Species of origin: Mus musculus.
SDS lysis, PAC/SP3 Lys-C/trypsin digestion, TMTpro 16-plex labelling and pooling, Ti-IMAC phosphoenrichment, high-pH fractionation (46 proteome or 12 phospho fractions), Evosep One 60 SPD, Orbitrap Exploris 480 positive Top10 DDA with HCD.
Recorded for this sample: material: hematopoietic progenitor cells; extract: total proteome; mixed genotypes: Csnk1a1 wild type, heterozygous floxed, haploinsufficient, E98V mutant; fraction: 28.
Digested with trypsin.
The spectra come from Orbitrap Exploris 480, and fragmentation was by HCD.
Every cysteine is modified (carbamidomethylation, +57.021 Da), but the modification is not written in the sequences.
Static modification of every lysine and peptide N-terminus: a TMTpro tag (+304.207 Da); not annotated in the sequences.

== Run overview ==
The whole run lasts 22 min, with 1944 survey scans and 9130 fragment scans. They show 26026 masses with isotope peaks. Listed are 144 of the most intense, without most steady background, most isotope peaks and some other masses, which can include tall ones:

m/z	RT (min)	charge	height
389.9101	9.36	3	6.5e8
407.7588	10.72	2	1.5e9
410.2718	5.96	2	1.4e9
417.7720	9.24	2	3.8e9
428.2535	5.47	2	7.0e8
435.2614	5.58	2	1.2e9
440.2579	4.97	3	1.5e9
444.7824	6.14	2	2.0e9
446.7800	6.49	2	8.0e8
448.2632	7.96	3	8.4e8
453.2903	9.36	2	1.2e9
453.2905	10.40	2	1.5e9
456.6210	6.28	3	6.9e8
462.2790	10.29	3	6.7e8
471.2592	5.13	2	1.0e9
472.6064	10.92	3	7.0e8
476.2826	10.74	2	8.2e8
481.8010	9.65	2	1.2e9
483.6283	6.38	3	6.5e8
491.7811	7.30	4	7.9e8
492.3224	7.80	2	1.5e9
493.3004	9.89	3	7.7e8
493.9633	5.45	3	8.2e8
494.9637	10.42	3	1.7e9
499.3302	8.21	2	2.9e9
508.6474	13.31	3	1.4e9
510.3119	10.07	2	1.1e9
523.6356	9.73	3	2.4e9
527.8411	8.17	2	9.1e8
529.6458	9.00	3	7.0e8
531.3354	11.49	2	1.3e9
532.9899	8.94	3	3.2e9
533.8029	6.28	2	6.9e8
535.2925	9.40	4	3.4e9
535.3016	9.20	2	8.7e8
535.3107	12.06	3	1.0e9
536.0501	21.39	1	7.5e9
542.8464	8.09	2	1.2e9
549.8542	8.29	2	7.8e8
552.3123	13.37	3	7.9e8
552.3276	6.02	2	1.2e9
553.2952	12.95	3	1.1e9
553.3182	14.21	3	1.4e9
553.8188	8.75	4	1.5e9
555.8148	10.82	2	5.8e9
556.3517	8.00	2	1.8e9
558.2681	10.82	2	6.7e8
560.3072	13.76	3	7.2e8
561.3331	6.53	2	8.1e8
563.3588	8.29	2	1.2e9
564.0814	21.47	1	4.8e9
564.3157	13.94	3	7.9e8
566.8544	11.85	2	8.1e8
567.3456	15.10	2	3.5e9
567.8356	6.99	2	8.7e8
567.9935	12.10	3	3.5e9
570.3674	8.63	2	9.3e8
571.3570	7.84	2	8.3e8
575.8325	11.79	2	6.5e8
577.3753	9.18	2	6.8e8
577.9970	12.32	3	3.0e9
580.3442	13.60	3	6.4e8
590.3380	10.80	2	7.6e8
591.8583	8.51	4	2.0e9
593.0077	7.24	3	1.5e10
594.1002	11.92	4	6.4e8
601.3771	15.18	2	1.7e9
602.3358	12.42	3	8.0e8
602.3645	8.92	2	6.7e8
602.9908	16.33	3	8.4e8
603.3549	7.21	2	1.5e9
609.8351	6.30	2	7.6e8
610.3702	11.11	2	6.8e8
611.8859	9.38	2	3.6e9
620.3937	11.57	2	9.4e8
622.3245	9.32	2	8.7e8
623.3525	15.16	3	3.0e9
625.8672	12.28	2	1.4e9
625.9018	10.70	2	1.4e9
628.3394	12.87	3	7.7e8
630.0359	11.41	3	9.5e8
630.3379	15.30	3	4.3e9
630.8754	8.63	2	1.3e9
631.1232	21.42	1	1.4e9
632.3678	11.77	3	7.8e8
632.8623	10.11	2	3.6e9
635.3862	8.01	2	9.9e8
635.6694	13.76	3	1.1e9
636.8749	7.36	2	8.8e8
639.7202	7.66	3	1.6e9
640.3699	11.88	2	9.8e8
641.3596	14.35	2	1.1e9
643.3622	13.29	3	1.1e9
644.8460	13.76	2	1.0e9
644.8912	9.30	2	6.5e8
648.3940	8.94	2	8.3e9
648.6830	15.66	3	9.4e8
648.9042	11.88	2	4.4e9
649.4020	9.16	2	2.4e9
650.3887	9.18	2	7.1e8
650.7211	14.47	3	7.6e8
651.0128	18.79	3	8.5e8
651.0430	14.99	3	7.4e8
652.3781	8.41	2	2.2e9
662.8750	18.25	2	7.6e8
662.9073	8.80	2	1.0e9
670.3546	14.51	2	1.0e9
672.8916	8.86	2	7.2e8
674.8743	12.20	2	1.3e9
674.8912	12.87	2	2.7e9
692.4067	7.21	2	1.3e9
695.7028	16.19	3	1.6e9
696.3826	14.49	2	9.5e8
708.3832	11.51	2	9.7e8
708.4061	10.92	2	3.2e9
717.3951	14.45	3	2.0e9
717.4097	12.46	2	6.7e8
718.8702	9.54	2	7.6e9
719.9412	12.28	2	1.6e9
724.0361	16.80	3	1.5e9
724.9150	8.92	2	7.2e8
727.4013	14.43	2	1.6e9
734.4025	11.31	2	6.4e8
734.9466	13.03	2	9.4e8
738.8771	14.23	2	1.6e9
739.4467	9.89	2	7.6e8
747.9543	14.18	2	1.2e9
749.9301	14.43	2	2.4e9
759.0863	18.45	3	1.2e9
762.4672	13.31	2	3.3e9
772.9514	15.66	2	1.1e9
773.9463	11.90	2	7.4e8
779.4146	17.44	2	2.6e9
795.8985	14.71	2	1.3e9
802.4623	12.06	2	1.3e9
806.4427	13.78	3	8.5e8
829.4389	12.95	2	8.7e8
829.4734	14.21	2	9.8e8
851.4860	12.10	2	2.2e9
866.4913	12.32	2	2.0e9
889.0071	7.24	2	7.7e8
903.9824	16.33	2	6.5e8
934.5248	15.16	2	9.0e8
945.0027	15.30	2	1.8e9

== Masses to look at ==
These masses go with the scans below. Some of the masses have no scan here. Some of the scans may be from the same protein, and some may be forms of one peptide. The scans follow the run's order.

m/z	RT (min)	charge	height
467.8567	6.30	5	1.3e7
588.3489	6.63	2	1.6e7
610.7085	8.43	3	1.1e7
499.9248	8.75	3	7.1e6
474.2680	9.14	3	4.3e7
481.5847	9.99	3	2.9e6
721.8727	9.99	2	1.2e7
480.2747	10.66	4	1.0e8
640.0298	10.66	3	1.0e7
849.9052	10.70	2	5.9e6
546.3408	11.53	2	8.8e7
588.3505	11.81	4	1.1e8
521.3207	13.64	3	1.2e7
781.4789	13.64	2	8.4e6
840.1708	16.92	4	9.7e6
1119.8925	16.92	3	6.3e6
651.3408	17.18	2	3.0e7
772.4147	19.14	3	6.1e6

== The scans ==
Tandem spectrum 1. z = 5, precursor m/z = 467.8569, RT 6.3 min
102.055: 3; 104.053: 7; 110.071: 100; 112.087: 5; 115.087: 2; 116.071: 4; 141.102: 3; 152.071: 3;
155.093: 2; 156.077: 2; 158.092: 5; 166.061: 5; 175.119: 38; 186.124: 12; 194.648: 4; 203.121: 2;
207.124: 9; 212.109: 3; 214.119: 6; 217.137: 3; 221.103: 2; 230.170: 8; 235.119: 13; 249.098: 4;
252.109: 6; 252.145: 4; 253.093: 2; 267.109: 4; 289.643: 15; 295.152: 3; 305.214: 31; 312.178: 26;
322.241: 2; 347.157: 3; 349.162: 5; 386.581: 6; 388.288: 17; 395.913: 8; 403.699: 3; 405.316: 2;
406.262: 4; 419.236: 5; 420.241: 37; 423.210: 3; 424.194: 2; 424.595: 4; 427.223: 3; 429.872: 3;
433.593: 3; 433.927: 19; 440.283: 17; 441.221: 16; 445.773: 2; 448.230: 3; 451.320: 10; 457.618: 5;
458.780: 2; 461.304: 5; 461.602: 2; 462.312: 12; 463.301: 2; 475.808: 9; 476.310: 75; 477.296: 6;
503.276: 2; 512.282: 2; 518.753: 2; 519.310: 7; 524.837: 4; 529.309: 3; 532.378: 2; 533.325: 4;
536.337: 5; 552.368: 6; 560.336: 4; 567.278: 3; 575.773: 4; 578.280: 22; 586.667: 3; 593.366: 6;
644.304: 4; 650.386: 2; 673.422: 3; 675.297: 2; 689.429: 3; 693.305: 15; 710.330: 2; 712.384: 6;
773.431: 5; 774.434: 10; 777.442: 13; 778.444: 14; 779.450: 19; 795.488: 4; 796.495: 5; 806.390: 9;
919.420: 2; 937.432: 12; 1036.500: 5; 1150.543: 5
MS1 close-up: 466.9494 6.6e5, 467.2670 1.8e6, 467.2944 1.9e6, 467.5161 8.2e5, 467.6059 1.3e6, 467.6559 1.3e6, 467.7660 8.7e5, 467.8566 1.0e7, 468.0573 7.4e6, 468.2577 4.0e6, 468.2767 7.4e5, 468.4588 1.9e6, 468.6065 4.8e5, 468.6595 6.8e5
Likeliest peptide: DVKPHNVMIDHEHR, 0.99
Protein: Casein kinase II subunit alpha (Csnk2a1, Q60737)
Peak identities:
- 110.071: Imm-H
- 476.310: b3++
- 175.119: y1
- 420.241: b1
- 305.214: cleaved tag
- 312.178: y2
- 578.280: y4
- 433.927: b6+++
- 441.221: y3
- 693.305: y5
- 289.643: y4++
- 235.119: int(PH)
- 937.432: y7
- 186.124: int(NV-CO)
- 806.390: y6
- 207.124: int(PH-CO)
- 395.913: b5+++
- 519.310: b2
- 104.053: Imm-M
- 214.119: int(NV)
- 252.109: int(HN)
- 593.366: b5++
- 1150.543: y9
- 1036.500: y8
- 158.092: y1-NH3
- 349.162: int(PHN)
- 112.087: Imm-R-NH3
- 524.837: b4++
- 575.773: y9++
- 644.304: y10++
- 267.109: int(HE)
- 249.098: int(HE-H2O)
- 295.152: y2-NH3
- 212.109: y3-H2O++
- 423.210: y3-H2O
- 347.157: y5++
- 403.699: y6++
- 102.055: Imm-E
- 429.872: y10+++
- 448.230: int(PHNV)
- 586.667: b10+++
- 532.378: int(VK)
- 253.093: int(DH)
- 650.386: b6++
- 518.753: y8++
- 919.420: y7-H2O
- 424.194: y3-NH3
- 675.297: y5-H2O

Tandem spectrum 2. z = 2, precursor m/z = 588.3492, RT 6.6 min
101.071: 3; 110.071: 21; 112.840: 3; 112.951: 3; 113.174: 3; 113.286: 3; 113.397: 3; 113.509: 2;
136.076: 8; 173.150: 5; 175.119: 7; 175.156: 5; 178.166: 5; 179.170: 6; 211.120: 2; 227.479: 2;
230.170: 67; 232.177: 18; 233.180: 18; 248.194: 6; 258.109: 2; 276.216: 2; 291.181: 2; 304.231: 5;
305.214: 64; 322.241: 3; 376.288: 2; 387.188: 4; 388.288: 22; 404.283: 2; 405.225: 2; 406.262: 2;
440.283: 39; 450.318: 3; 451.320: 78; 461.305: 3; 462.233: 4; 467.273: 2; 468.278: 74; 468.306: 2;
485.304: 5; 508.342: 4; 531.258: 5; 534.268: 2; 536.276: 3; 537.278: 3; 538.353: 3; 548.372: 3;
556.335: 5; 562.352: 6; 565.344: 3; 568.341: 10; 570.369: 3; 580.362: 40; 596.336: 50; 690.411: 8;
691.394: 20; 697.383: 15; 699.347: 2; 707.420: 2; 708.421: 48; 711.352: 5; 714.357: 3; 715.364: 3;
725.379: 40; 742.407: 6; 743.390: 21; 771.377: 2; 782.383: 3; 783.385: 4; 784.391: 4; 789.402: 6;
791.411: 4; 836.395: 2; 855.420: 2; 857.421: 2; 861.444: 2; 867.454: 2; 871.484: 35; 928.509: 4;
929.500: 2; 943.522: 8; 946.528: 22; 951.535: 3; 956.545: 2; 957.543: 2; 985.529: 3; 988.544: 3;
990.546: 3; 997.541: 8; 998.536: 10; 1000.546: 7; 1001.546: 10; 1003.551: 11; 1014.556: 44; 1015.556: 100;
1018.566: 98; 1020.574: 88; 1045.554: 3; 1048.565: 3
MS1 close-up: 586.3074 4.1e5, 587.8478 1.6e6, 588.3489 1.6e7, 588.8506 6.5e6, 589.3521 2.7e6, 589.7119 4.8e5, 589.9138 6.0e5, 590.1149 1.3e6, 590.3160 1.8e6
Likeliest peptide: not identified

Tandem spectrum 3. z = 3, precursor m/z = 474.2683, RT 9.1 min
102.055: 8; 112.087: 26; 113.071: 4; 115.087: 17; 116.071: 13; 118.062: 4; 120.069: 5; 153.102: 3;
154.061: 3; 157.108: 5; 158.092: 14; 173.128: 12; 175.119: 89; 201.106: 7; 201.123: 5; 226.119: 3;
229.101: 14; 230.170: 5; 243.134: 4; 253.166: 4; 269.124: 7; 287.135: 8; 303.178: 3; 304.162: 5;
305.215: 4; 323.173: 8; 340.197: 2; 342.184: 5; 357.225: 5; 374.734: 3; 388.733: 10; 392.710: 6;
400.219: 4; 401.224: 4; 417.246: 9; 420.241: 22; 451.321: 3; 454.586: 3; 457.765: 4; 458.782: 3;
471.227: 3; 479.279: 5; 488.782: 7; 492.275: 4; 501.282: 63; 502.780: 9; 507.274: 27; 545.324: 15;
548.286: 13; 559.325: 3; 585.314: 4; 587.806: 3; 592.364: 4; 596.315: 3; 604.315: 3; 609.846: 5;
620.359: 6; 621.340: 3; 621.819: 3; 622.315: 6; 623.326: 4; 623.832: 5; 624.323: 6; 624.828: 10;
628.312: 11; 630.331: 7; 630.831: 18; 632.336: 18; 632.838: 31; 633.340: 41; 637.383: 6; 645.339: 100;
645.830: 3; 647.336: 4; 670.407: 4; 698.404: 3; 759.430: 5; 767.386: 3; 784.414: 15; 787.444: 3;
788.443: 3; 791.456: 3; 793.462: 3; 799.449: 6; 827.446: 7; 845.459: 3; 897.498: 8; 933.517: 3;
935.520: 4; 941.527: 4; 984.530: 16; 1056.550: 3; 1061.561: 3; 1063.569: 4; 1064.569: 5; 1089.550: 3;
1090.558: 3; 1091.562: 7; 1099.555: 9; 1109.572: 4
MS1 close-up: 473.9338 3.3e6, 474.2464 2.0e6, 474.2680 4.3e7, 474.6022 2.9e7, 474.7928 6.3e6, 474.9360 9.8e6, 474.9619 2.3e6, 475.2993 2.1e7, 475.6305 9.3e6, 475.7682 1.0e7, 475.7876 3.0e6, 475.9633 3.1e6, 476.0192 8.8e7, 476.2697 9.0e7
Likeliest peptide: DSLRPMIER, 0.99
Protein: Dedicator of cytokinesis protein 8 (Dock8, Q8C147)
Peak identities:
- 645.339: y5
- 175.119: y1
- 501.282: y8++
- 507.274: b2
- 112.087: Imm-R-NH3
- 420.241: b1
- 984.530: y8-NH3
- 784.414: y6-NH3
- 229.101: int(PM)
- 158.092: y1-NH3
- 548.286: y4
- 173.128: int(SL-CO)
- 628.312: y5-NH3
- 388.733: b4++
- 502.780: b6++
- 417.246: y3
- 102.055: Imm-E
- 323.173: y5++
- 287.135: y2-NH3
- 897.498: y7-NH3
- 201.106: int(PM-CO)
- 620.359: b3
- 392.710: y6-NH3++
- 304.162: y2
- 759.430: b4-NH3
- 357.225: int(SLR)
- 201.123: int(SL)
- 342.184: int(PMI)
- 157.108: y1-H2O
- 479.279: a2
- 492.275: y8-H2O++
- 305.215: cleaved tag
- 401.224: y6++
- 592.364: a3
- 457.765: y7++
- 400.219: y3-NH3
- 243.134: int(IE)
- 559.325: b7++
- 471.227: int(PMIE)

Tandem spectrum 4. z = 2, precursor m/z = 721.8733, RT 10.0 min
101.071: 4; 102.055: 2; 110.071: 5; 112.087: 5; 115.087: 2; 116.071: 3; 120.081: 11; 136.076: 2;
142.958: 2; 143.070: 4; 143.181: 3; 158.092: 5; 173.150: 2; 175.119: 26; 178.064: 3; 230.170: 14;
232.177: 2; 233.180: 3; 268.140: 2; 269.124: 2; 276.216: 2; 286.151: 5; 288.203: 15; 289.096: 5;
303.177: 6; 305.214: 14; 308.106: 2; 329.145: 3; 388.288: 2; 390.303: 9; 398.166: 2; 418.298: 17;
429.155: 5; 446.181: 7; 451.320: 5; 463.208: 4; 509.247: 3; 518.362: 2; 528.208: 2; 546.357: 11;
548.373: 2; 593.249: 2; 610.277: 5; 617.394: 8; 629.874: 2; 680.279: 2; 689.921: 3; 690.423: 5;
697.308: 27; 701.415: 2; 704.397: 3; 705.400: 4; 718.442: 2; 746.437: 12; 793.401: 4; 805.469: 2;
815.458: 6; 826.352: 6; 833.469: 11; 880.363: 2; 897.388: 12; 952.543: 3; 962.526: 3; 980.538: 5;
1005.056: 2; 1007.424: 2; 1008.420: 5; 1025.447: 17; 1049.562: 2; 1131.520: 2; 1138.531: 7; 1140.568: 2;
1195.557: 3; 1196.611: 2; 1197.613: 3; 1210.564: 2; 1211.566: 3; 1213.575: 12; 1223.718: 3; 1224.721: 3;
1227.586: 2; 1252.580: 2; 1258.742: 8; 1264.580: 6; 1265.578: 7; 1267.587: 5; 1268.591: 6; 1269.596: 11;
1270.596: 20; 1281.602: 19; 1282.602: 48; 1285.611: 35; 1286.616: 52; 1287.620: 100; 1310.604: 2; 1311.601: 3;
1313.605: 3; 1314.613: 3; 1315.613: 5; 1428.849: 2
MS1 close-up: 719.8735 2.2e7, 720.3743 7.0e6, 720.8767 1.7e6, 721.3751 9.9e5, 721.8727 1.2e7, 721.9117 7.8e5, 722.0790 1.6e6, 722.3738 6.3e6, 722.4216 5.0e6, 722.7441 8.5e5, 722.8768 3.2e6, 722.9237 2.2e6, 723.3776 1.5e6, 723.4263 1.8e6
Likeliest peptide: LQAESFCQR, 0.99
Protein: Dedicator of cytokinesis protein 8 (Dock8, Q8C147)
Peak identities:
- 697.308: y5
- 175.119: y1
- 1025.447: y8
- 418.298: b1
- 305.214: cleaved tag
- 897.388: y7
- 746.437: b4
- 546.357: b2
- 120.081: Imm-F
- 833.469: b5
- 390.303: a1
- 617.394: b3
- 446.181: y3-NH3
- 303.177: y2
- 826.352: y6
- 815.458: b5-H2O
- 286.151: y2-NH3
- 158.092: y1-NH3
- 112.087: Imm-R-NH3
- 1008.420: y8-NH3
- 980.538: b6
- 610.277: y4
- 101.071: Imm-Q
- 463.208: y3
- 962.526: b6-H2O
- 952.543: a6
- 329.145: int(QAE)
- 593.249: y4-NH3
- 102.055: Imm-E
- 1140.568: b7
- 805.469: a5
- 880.363: y7-NH3
- 680.279: y5-NH3
- 718.442: a4
- 518.362: a2

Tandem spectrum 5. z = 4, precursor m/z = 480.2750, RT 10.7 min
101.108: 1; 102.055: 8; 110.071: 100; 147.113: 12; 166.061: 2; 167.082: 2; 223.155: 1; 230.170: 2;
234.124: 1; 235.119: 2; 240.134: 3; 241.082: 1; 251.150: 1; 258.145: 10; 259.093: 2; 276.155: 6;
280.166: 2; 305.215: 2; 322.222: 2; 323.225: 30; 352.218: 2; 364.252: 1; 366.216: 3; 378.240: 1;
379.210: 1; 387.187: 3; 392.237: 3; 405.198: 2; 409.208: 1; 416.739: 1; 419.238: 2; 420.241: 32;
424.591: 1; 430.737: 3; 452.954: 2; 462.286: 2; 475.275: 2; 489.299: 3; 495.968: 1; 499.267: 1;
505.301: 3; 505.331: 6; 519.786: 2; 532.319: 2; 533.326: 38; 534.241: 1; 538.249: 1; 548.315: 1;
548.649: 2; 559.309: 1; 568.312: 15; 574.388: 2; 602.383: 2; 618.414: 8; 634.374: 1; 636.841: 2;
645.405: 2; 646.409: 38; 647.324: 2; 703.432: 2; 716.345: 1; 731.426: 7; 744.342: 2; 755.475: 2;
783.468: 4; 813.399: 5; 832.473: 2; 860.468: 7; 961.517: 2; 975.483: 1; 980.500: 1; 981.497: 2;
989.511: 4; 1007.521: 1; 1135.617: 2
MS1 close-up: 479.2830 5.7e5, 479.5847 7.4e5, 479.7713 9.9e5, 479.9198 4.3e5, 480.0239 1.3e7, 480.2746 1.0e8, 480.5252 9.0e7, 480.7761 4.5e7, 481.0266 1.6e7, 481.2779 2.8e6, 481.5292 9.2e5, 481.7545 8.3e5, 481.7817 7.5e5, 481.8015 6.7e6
Likeliest peptide: DLLHPSLEEEK, 0.95
Protein: Small ribosomal subunit protein eS27-like (Rps27l, Q6ZWY3)
Peak identities:
- 110.071: Imm-H
- 533.326: b2
- 646.409: b3
- 420.241: b1
- 568.312: y7++
- 618.414: a3
- 102.055: Imm-E
- 505.331: a2
- 783.468: b4
- 392.237: b4++
- 636.841: y8++
- 235.119: int(HP)
- 475.275: b6-H2O++
- 755.475: a4
- 1135.617: y7
- 259.093: int(EE)
- 519.786: y6++
- 305.215: cleaved tag
- 559.309: y7-H2O++
- 241.082: int(EE-H2O)
- 251.150: int(LH)
- 223.155: int(LH-CO)

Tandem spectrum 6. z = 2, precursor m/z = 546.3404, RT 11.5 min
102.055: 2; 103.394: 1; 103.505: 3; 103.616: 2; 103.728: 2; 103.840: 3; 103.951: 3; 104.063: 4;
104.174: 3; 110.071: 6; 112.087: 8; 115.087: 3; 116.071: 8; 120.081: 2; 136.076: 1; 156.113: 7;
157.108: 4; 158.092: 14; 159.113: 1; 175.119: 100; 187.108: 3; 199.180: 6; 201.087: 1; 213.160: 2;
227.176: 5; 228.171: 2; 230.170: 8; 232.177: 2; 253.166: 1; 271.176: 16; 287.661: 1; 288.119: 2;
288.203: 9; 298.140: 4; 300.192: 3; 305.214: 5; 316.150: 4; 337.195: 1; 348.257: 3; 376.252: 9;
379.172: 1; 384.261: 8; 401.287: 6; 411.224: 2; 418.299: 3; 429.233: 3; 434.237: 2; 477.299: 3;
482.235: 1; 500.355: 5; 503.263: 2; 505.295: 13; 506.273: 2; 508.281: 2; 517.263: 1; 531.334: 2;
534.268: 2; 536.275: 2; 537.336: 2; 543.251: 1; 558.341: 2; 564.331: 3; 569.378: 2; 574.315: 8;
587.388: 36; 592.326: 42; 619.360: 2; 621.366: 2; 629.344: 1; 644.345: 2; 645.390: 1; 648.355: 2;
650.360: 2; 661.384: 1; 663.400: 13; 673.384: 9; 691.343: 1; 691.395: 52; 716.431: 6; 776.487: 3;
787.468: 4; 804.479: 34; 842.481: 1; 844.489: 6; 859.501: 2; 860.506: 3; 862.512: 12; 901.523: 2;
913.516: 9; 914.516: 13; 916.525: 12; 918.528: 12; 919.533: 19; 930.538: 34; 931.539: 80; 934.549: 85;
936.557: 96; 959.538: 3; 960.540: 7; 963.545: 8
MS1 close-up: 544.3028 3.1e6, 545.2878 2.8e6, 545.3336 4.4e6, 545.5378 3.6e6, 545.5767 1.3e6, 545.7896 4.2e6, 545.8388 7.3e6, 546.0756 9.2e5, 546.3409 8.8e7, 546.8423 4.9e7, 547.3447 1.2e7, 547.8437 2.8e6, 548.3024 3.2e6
Likeliest peptide: AESVLLR, 0.98
Protein: DNA polymerase delta catalytic subunit (Pold1, P52431)
Peak identities:
- 175.119: y1
- 691.395: b4
- 592.326: b3
- 587.388: y5
- 804.479: b5
- 271.176: y2-NH3
- 158.092: y1-NH3
- 663.400: a4
- 505.295: b2
- 376.252: b1
- 288.203: y2
- 673.384: b4-H2O
- 574.315: b3-H2O
- 384.261: y3-NH3
- 112.087: Imm-R-NH3
- 401.287: y3
- 716.431: y6
- 500.355: y4
- 305.214: cleaved tag
- 316.150: int(ESV)
- 157.108: y1-H2O
- 298.140: int(ESV-H2O)
- 300.192: int(SVL)
- 776.487: a5
- 348.257: a1
- 429.233: int(ESVL)
- 564.331: a3
- 477.299: a2
- 537.336: parent-H2O++
- 102.055: Imm-E
- 569.378: y5-H2O

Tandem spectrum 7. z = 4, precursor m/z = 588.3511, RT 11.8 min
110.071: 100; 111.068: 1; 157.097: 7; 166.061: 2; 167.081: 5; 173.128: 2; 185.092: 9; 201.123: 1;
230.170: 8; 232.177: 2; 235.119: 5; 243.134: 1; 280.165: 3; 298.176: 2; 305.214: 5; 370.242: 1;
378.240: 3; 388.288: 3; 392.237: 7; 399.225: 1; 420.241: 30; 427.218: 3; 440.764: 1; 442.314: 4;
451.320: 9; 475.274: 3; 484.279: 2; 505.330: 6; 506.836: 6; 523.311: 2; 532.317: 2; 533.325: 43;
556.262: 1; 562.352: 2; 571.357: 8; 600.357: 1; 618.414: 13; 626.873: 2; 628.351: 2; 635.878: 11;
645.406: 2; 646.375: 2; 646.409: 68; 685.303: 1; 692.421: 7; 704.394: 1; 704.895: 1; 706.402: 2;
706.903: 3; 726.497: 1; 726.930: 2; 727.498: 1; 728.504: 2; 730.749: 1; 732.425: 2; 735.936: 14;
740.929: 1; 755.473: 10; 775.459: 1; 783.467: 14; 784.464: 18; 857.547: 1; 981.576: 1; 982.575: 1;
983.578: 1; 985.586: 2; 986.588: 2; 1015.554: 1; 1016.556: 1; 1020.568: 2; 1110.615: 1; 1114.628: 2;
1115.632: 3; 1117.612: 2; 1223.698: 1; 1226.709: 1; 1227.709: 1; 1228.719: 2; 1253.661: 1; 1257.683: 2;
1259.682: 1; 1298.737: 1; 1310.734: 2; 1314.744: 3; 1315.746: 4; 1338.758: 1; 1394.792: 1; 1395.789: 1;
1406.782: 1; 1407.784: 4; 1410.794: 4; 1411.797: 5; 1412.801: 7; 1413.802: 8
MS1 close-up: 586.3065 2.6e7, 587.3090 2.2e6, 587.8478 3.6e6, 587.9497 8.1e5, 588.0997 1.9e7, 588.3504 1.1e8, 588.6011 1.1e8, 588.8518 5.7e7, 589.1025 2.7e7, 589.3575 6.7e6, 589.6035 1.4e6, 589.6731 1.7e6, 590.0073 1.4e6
Compared with scan 5, the neutral mass is about 432.30 Da heavier. The peaks in common include that scan's b1, b2, b3, b4 and b4++. Moved by the same mass, divided by the ion's charge: scan 5's y6++ to 735.936 (y7++ here), y7++ to 784.464 (y8++ here).
Likeliest peptide: DLLHPSLEEEKK, 0.99
Protein: Small ribosomal subunit protein eS27-like (Rps27l, Q6ZWY3)
Peak identities:
- 110.071: Imm-H
- 646.409: b3
- 533.325: b2
- 420.241: b1
- 784.464: y8++
- 783.467: b4
- 735.936: y7++
- 618.414: a3
- 635.878: y5++
- 755.473: a4
- 451.320: y1
- 185.092: int(PS)
- 571.357: y4++
- 157.097: int(PS-CO)
- 692.421: y6++
- 392.237: b4++
- 505.330: a2
- 506.836: y3++
- 305.214: cleaved tag
- 167.081: int(PS-H2O)
- 235.119: int(HP)
- 442.314: y2++
- 280.165: int(PSL-H2O)
- 475.274: b6-H2O++
- 427.218: int(PSLE)
- 173.128: int(SL-CO)
- 626.873: y5-H2O++
- 484.279: b6++
- 298.176: int(PSL)
- 726.930: y7-H2O++
- 562.352: y4-H2O++
- 523.311: y8+++
- 201.123: int(SL)
- 556.262: int(PSLEE)
- 775.459: y8-H2O++
- 243.134: int(LE)
- 685.303: int(PSLEEE)
- 440.764: b5++

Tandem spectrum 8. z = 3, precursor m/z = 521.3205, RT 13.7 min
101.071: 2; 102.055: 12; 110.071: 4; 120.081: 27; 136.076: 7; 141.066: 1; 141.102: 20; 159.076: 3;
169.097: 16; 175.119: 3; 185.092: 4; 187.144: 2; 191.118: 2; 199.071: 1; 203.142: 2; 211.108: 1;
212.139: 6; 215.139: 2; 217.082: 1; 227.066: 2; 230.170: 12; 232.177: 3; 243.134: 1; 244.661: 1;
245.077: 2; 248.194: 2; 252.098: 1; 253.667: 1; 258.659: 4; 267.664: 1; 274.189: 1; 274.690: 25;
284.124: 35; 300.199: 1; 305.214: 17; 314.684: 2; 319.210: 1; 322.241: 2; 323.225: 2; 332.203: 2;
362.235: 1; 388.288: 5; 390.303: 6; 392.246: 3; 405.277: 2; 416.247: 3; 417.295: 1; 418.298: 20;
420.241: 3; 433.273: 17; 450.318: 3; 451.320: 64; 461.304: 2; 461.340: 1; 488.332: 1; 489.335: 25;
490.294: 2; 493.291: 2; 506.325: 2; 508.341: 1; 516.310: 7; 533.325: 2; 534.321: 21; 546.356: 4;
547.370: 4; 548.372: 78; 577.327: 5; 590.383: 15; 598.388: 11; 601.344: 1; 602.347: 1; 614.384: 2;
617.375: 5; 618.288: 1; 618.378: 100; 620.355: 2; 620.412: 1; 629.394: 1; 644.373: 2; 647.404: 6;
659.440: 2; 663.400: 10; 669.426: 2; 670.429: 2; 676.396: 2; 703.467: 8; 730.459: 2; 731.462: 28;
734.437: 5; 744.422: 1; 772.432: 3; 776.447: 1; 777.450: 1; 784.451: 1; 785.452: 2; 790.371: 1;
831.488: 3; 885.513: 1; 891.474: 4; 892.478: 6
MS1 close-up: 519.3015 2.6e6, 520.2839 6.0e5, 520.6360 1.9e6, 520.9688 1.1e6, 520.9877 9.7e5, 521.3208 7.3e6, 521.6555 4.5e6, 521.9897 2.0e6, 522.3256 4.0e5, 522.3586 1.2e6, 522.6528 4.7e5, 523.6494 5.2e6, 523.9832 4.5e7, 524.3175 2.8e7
Likeliest peptide: LAEIPADPK, 0.99
Protein: Dedicator of cytokinesis protein 8 (Dock8, Q8C147)
Peak identities:
- 618.378: b3
- 548.372: y2
- 451.320: y1
- 284.124: int(PAD)
- 731.462: b4
- 274.690: y2++
- 489.335: b2
- 141.102: int(PA-CO)
- 418.298: b1
- 305.214: cleaved tag
- 169.097: int(PA)
- 590.383: a3
- 102.055: Imm-E
- 663.400: y3
- 703.467: a4
- 390.303: a1
- 734.437: y4
- 416.247: y5++
- 831.488: y5
- 215.139: int(EI-CO)
- 332.203: y3++
- 243.134: int(EI)
- 461.340: a2

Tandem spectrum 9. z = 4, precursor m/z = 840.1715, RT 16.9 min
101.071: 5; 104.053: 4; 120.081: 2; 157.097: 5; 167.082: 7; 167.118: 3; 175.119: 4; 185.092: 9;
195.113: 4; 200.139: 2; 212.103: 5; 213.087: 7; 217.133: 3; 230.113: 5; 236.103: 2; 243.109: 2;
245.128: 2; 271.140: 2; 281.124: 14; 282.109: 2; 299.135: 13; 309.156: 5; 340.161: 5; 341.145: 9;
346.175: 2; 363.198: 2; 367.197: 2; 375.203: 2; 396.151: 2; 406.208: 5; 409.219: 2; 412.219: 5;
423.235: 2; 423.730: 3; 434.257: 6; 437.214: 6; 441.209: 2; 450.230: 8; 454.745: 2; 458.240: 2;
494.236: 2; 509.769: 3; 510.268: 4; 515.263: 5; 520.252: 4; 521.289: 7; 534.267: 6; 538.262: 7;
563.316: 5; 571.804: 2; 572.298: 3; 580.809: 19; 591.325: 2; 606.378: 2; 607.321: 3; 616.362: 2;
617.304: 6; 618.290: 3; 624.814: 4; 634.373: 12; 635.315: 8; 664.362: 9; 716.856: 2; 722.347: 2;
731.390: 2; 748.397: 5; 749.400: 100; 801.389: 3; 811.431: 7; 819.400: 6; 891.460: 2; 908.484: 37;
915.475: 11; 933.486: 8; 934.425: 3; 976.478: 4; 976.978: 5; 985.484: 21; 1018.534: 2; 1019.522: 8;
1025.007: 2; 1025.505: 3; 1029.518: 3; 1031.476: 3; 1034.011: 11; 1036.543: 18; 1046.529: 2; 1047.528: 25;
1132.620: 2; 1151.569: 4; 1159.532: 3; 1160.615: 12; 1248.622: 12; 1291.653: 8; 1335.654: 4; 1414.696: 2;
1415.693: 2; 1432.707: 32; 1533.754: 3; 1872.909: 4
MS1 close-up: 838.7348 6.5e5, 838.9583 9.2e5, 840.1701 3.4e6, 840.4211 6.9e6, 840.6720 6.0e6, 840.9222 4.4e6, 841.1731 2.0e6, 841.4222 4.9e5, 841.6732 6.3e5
Likeliest peptide: ESLDPSNLMPPPNQTPSPDQPFTLSTSR, 0.99
Protein: Holocytochrome c-type synthase (Hccs, P53702)
Peak identities:
- 749.400: b4
- 908.484: y8
- 1432.707: y13
- 1047.528: b7
- 985.484: y18++
- 1036.543: y9
- 281.124: int(PSN-H2O)
- 299.135: int(PSN)
- 1248.622: y11
- 634.373: b3
- 1160.615: b8
- 1034.011: y19++
- 915.475: b6-H2O
- 664.362: y6
- 341.145: int(PDQ)
- 185.092: int(PS)
- 450.230: y4
- 933.486: b6
- 1291.653: b9
- 635.315: int(PPPNQT)
- 1019.522: y9-NH3
- 521.289: b2
- 538.262: int(PPNQT)
- 213.087: int(DP)
- 811.431: y7
- 167.082: int(PS-H2O)
- 534.267: int(PPPNQ)
- 437.214: int(PPNQ)
- 434.257: b1
- 412.219: int(PSNL)
- 563.316: y5
- 157.097: int(PS-CO)
- 976.978: y18-NH3++
- 340.161: int(PNQ)
- 101.071: Imm-Q
- 230.113: int(QT)
- 212.103: int(PN)
- 406.208: int(PPPN)
- 309.156: int(PPN)
- 1151.569: y10
- 624.814: y11++
- 104.053: Imm-M
- 175.119: y1
- 1335.654: y12
- 976.478: y18-H2O++
- 195.113: int(PP)
- 1872.909: y17
- 217.133: int(PF-CO)
- 167.118: int(PP-CO)
- 1533.754: y14
- 1025.505: y19-NH3++
- 1029.518: b7-H2O
- 509.769: y9-H2O++
- 731.390: b4-H2O
- 441.209: int(PNQT)
- 606.378: a3
- 1415.693: y13-NH3
- 1414.696: y13-H2O
- 1132.620: a8
- 346.175: y3-NH3
- 454.745: y8++
- 120.081: Imm-F
- 245.128: int(PF)
- 1018.534: y9-H2O
- 363.198: y3
- 716.856: y13++
- 616.362: b3-H2O
- 1025.007: y19-H2O++
- 243.109: int(NQ)
- 891.460: y8-NH3

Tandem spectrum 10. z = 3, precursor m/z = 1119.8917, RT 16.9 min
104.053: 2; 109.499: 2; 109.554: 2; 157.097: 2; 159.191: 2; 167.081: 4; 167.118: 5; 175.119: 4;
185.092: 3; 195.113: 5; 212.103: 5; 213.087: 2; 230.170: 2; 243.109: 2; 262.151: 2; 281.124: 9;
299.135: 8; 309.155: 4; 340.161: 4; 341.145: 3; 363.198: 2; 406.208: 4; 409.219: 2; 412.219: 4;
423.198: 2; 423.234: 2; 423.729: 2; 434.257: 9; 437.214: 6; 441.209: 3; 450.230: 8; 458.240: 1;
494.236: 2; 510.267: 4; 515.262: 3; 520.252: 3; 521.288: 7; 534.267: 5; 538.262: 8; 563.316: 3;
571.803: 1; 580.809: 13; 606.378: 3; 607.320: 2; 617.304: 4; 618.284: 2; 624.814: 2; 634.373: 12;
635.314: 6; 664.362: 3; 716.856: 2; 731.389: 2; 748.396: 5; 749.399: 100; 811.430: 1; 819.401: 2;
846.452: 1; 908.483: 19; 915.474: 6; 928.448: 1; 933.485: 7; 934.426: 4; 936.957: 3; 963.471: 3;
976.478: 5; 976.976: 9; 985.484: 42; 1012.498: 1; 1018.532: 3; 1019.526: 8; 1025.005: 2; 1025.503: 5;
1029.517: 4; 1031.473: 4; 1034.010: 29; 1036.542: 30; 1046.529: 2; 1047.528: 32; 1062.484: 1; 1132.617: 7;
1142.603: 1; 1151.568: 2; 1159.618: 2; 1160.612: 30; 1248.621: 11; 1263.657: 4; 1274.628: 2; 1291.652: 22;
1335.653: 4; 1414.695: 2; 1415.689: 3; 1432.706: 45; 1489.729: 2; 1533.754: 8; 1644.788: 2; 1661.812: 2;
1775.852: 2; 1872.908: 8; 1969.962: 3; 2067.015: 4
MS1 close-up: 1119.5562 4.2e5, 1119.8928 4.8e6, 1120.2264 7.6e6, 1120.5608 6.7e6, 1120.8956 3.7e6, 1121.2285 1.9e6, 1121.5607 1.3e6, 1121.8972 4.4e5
Same neutral mass as scan 9, at another charge and at about the same time. Recurring here: scan 9's y11++, y12, y13, y13++, y14, y17, y18++ and y19++.
Likeliest peptide: ESLDPSNLMPPPNQTPSPDQPFTLSTSR, 0.99
Protein: Holocytochrome c-type synthase (Hccs, P53702)
Peak identities:
- 749.399: b4
- 1432.706: y13
- 985.484: y18++
- 1047.528: b7
- 1160.612: b8
- 1036.542: y9
- 1034.010: y19++
- 1291.652: b9
- 908.483: y8
- 634.373: b3
- 1248.621: y11
- 281.124: int(PSN-H2O)
- 434.257: b1
- 976.976: y18-NH3++
- 1533.754: y14
- 538.262: int(PPNQT)
- 1019.526: a7
- 299.135: int(PSN)
- 450.230: y4
- 1872.908: y17
- 933.485: b6
- 521.288: b2
- 1132.617: a8
- 915.474: b6-H2O
- 437.214: int(PPNQ)
- 635.314: int(PPPNQT)
- 534.267: int(PPPNQ)
- 195.113: int(PP)
- 1025.503: y19-NH3++
- 976.478: y18-H2O++
- 212.103: int(PN)
- 167.118: int(PP-CO)
- 2067.015: y19
- 340.161: int(PNQ)
- 175.119: y1
- 309.155: int(PPN)
- 1335.653: y12
- 167.081: int(PS-H2O)
- 406.208: int(PPPN)
- 1029.517: b7-H2O
- 412.219: int(PSNL)
- 1263.657: a9
- 1969.962: y18
- 185.092: int(PS)
- 664.362: y6
- 441.209: int(PNQT)
- 563.316: y5
- 341.145: int(PDQ)
- 606.378: a3
- 936.957: y17++
- 1018.532: y9-H2O
- 1415.689: y13-NH3
- 731.389: b4-H2O
- 104.053: Imm-M
- 624.814: y11++
- 1414.695: y13-H2O
- 1025.005: y19-H2O++
- 363.198: y3
- 1274.628: b9-NH3
- 1661.812: y15
- 1151.568: y10
- 1775.852: y16
- 157.097: int(PS-CO)
- 262.151: y2
- 243.109: int(NQ)
- 1644.788: y15-NH3
- 716.856: y13++
- 213.087: int(DP)
- 928.448: y17-NH3++
- 1142.603: b8-H2O
- 811.430: y7
- 846.452: b5

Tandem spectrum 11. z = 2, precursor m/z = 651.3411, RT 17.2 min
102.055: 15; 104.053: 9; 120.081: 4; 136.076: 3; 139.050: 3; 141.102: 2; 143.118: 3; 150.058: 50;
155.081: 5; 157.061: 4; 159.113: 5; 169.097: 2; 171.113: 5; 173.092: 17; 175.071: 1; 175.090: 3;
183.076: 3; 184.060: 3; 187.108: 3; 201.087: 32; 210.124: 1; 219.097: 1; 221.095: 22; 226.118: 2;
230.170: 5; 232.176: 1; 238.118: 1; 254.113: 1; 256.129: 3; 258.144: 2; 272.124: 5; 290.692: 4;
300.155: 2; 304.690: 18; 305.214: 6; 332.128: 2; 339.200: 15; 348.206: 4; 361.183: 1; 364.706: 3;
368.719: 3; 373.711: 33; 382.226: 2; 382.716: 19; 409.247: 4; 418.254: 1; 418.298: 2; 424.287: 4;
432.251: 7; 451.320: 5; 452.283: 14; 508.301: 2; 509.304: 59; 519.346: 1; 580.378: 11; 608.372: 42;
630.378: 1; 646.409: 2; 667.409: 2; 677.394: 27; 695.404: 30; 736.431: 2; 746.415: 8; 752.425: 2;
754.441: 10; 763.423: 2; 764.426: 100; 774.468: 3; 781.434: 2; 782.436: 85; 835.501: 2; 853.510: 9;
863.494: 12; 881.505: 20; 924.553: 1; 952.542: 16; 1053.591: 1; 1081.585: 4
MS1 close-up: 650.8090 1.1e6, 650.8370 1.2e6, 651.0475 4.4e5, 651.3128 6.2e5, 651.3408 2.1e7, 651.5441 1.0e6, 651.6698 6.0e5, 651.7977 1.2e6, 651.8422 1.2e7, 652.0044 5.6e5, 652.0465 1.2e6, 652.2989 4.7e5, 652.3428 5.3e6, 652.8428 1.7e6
Likeliest peptide: FGVSSVAEAM, 0.99
Protein: DNA polymerase delta catalytic subunit (Pold1, P52431)
Peak identities:
- 764.426: b5-H2O
- 782.436: b5
- 509.304: b2
- 150.058: y1
- 608.372: b3
- 201.087: int(AE)
- 695.404: b4
- 677.394: b4-H2O
- 221.095: y2
- 881.505: b6
- 173.092: int(AE-CO)
- 952.542: b7
- 102.055: Imm-E
- 452.283: b1
- 863.494: b6-H2O
- 580.378: a3
- 754.441: a5
- 104.053: Imm-M
- 853.510: a6
- 305.214: cleaved tag
- 171.113: int(VA)
- 159.113: int(VS-CO)
- 272.124: int(AEA)
- 157.061: int(SS-H2O)
- 424.287: a1
- 120.081: Imm-F
- 1081.585: b8
- 183.076: int(AE-H2O)
- 187.108: int(VS)
- 143.118: int(VA-CO)
- 300.155: int(VAE)
- 667.409: a4
- 332.128: y3-H2O
- 169.097: int(VS-H2O)
- 258.144: int(SVA)
- 924.553: a7
- 1053.591: a8
- 254.113: int(AEA-H2O)
- 175.071: int(SS)

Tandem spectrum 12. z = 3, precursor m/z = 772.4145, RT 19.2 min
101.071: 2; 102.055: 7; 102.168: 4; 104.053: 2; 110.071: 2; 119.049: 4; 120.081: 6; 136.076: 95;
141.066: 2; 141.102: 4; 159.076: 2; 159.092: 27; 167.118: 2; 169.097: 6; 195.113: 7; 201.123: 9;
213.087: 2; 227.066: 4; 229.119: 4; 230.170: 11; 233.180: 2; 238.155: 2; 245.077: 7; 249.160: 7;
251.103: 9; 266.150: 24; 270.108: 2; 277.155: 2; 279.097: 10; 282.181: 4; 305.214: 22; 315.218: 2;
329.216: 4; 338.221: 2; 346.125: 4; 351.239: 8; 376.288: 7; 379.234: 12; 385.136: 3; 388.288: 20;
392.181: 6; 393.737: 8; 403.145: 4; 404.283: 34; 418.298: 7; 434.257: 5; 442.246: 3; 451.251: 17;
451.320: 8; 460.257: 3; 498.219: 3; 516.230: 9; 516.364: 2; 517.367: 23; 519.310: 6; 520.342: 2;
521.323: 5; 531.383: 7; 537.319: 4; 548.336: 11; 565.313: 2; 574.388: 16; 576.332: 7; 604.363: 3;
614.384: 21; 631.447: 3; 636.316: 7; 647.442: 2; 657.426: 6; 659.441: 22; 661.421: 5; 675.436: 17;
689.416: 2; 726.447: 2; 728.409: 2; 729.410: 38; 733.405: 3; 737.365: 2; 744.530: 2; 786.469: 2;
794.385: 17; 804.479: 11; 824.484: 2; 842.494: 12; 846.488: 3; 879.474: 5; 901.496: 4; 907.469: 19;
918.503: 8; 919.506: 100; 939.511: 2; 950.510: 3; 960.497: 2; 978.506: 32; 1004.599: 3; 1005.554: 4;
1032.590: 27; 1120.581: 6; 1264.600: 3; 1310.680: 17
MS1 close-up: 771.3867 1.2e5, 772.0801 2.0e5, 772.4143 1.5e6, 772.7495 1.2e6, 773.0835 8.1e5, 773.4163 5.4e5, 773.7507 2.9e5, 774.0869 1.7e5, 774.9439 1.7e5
Likeliest peptide: VLGTEDLYDYIDKY, 0.99
Protein: Casein kinase II subunit alpha (Csnk2a1, Q60737)
Peak identities:
- 919.506: b6
- 136.076: Imm-Y
- 729.410: y3
- 404.283: b1
- 1032.590: b7
- 517.367: b2
- 305.214: cleaved tag
- 614.384: y2
- 1310.680: b9
- 675.436: b4
- 574.388: b3
- 842.494: y4
- 804.479: b5
- 548.336: int(DK)
- 279.097: int(YD)
- 201.123: int(DL-CO)
- 251.103: int(YD-CO)
- 249.160: int(LY-CO)
- 376.288: a1
- 245.077: int(ED)
- 102.055: Imm-E
- 392.181: int(DLY)
- 657.426: b4-H2O
- 1120.581: y6
- 661.421: int(IDK)
- 346.125: int(TED)
- 227.066: int(ED-H2O)
- 901.496: b6-H2O
- 229.119: int(DL)
- 403.145: int(GTED)
- 1005.554: y5
- 1004.599: a7
- 786.469: b5-H2O
- 520.342: int(DK-CO)
- 159.076: int(GT)
- 824.484: y4-H2O
- 277.155: int(LY)
- 647.442: a4
- 141.066: int(GT-H2O)

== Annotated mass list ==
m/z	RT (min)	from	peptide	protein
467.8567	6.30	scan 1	DVKPHNVMIDHEHR	Csnk2a1
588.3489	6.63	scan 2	unknown	-
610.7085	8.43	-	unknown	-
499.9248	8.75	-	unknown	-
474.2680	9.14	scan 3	DSLRPMIER	Dock8
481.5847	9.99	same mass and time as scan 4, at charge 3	LQAESFCQR	Dock8
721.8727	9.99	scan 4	LQAESFCQR	Dock8
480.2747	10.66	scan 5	DLLHPSLEEEK	Rps27l
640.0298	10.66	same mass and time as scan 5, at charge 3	DLLHPSLEEEK	Rps27l
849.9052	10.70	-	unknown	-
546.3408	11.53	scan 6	AESVLLR	Pold1
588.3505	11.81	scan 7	DLLHPSLEEEKK	Rps27l
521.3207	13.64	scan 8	LAEIPADPK	Dock8
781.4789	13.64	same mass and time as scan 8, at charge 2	LAEIPADPK	Dock8
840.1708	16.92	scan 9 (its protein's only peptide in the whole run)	ESLDPSNLMPPPNQTPSPDQPFTLSTSR	Hccs (rests on one peptide)
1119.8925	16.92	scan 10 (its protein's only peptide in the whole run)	ESLDPSNLMPPPNQTPSPDQPFTLSTSR	Hccs (rests on one peptide)
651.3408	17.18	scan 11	FGVSSVAEAM	Pold1
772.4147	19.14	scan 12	VLGTEDLYDYIDKY	Csnk2a1

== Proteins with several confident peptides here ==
- Scans 1 and 12: 2 peptides of Casein kinase II subunit alpha (Csnk2a1, Q60737). These scans cover residues 156-169 and 248-261 of its 391 residues.
- Scans 3, 4 and 8: 3 peptides of Dedicator of cytokinesis protein 8 (Dock8, Q8C147). These scans cover residues 386-394, 1998-2006 and 2056-2064 of its 2100 residues.
- Scans 5 and 7: 2 peptides of Small ribosomal subunit protein eS27-like (Rps27l, Q6ZWY3). These scans cover residues 6-17 of its 84 residues.
- Scans 6 and 11: 2 peptides of DNA polymerase delta catalytic subunit (Pold1, P52431). These scans cover residues 761-770 and 977-983 of its 1105 residues.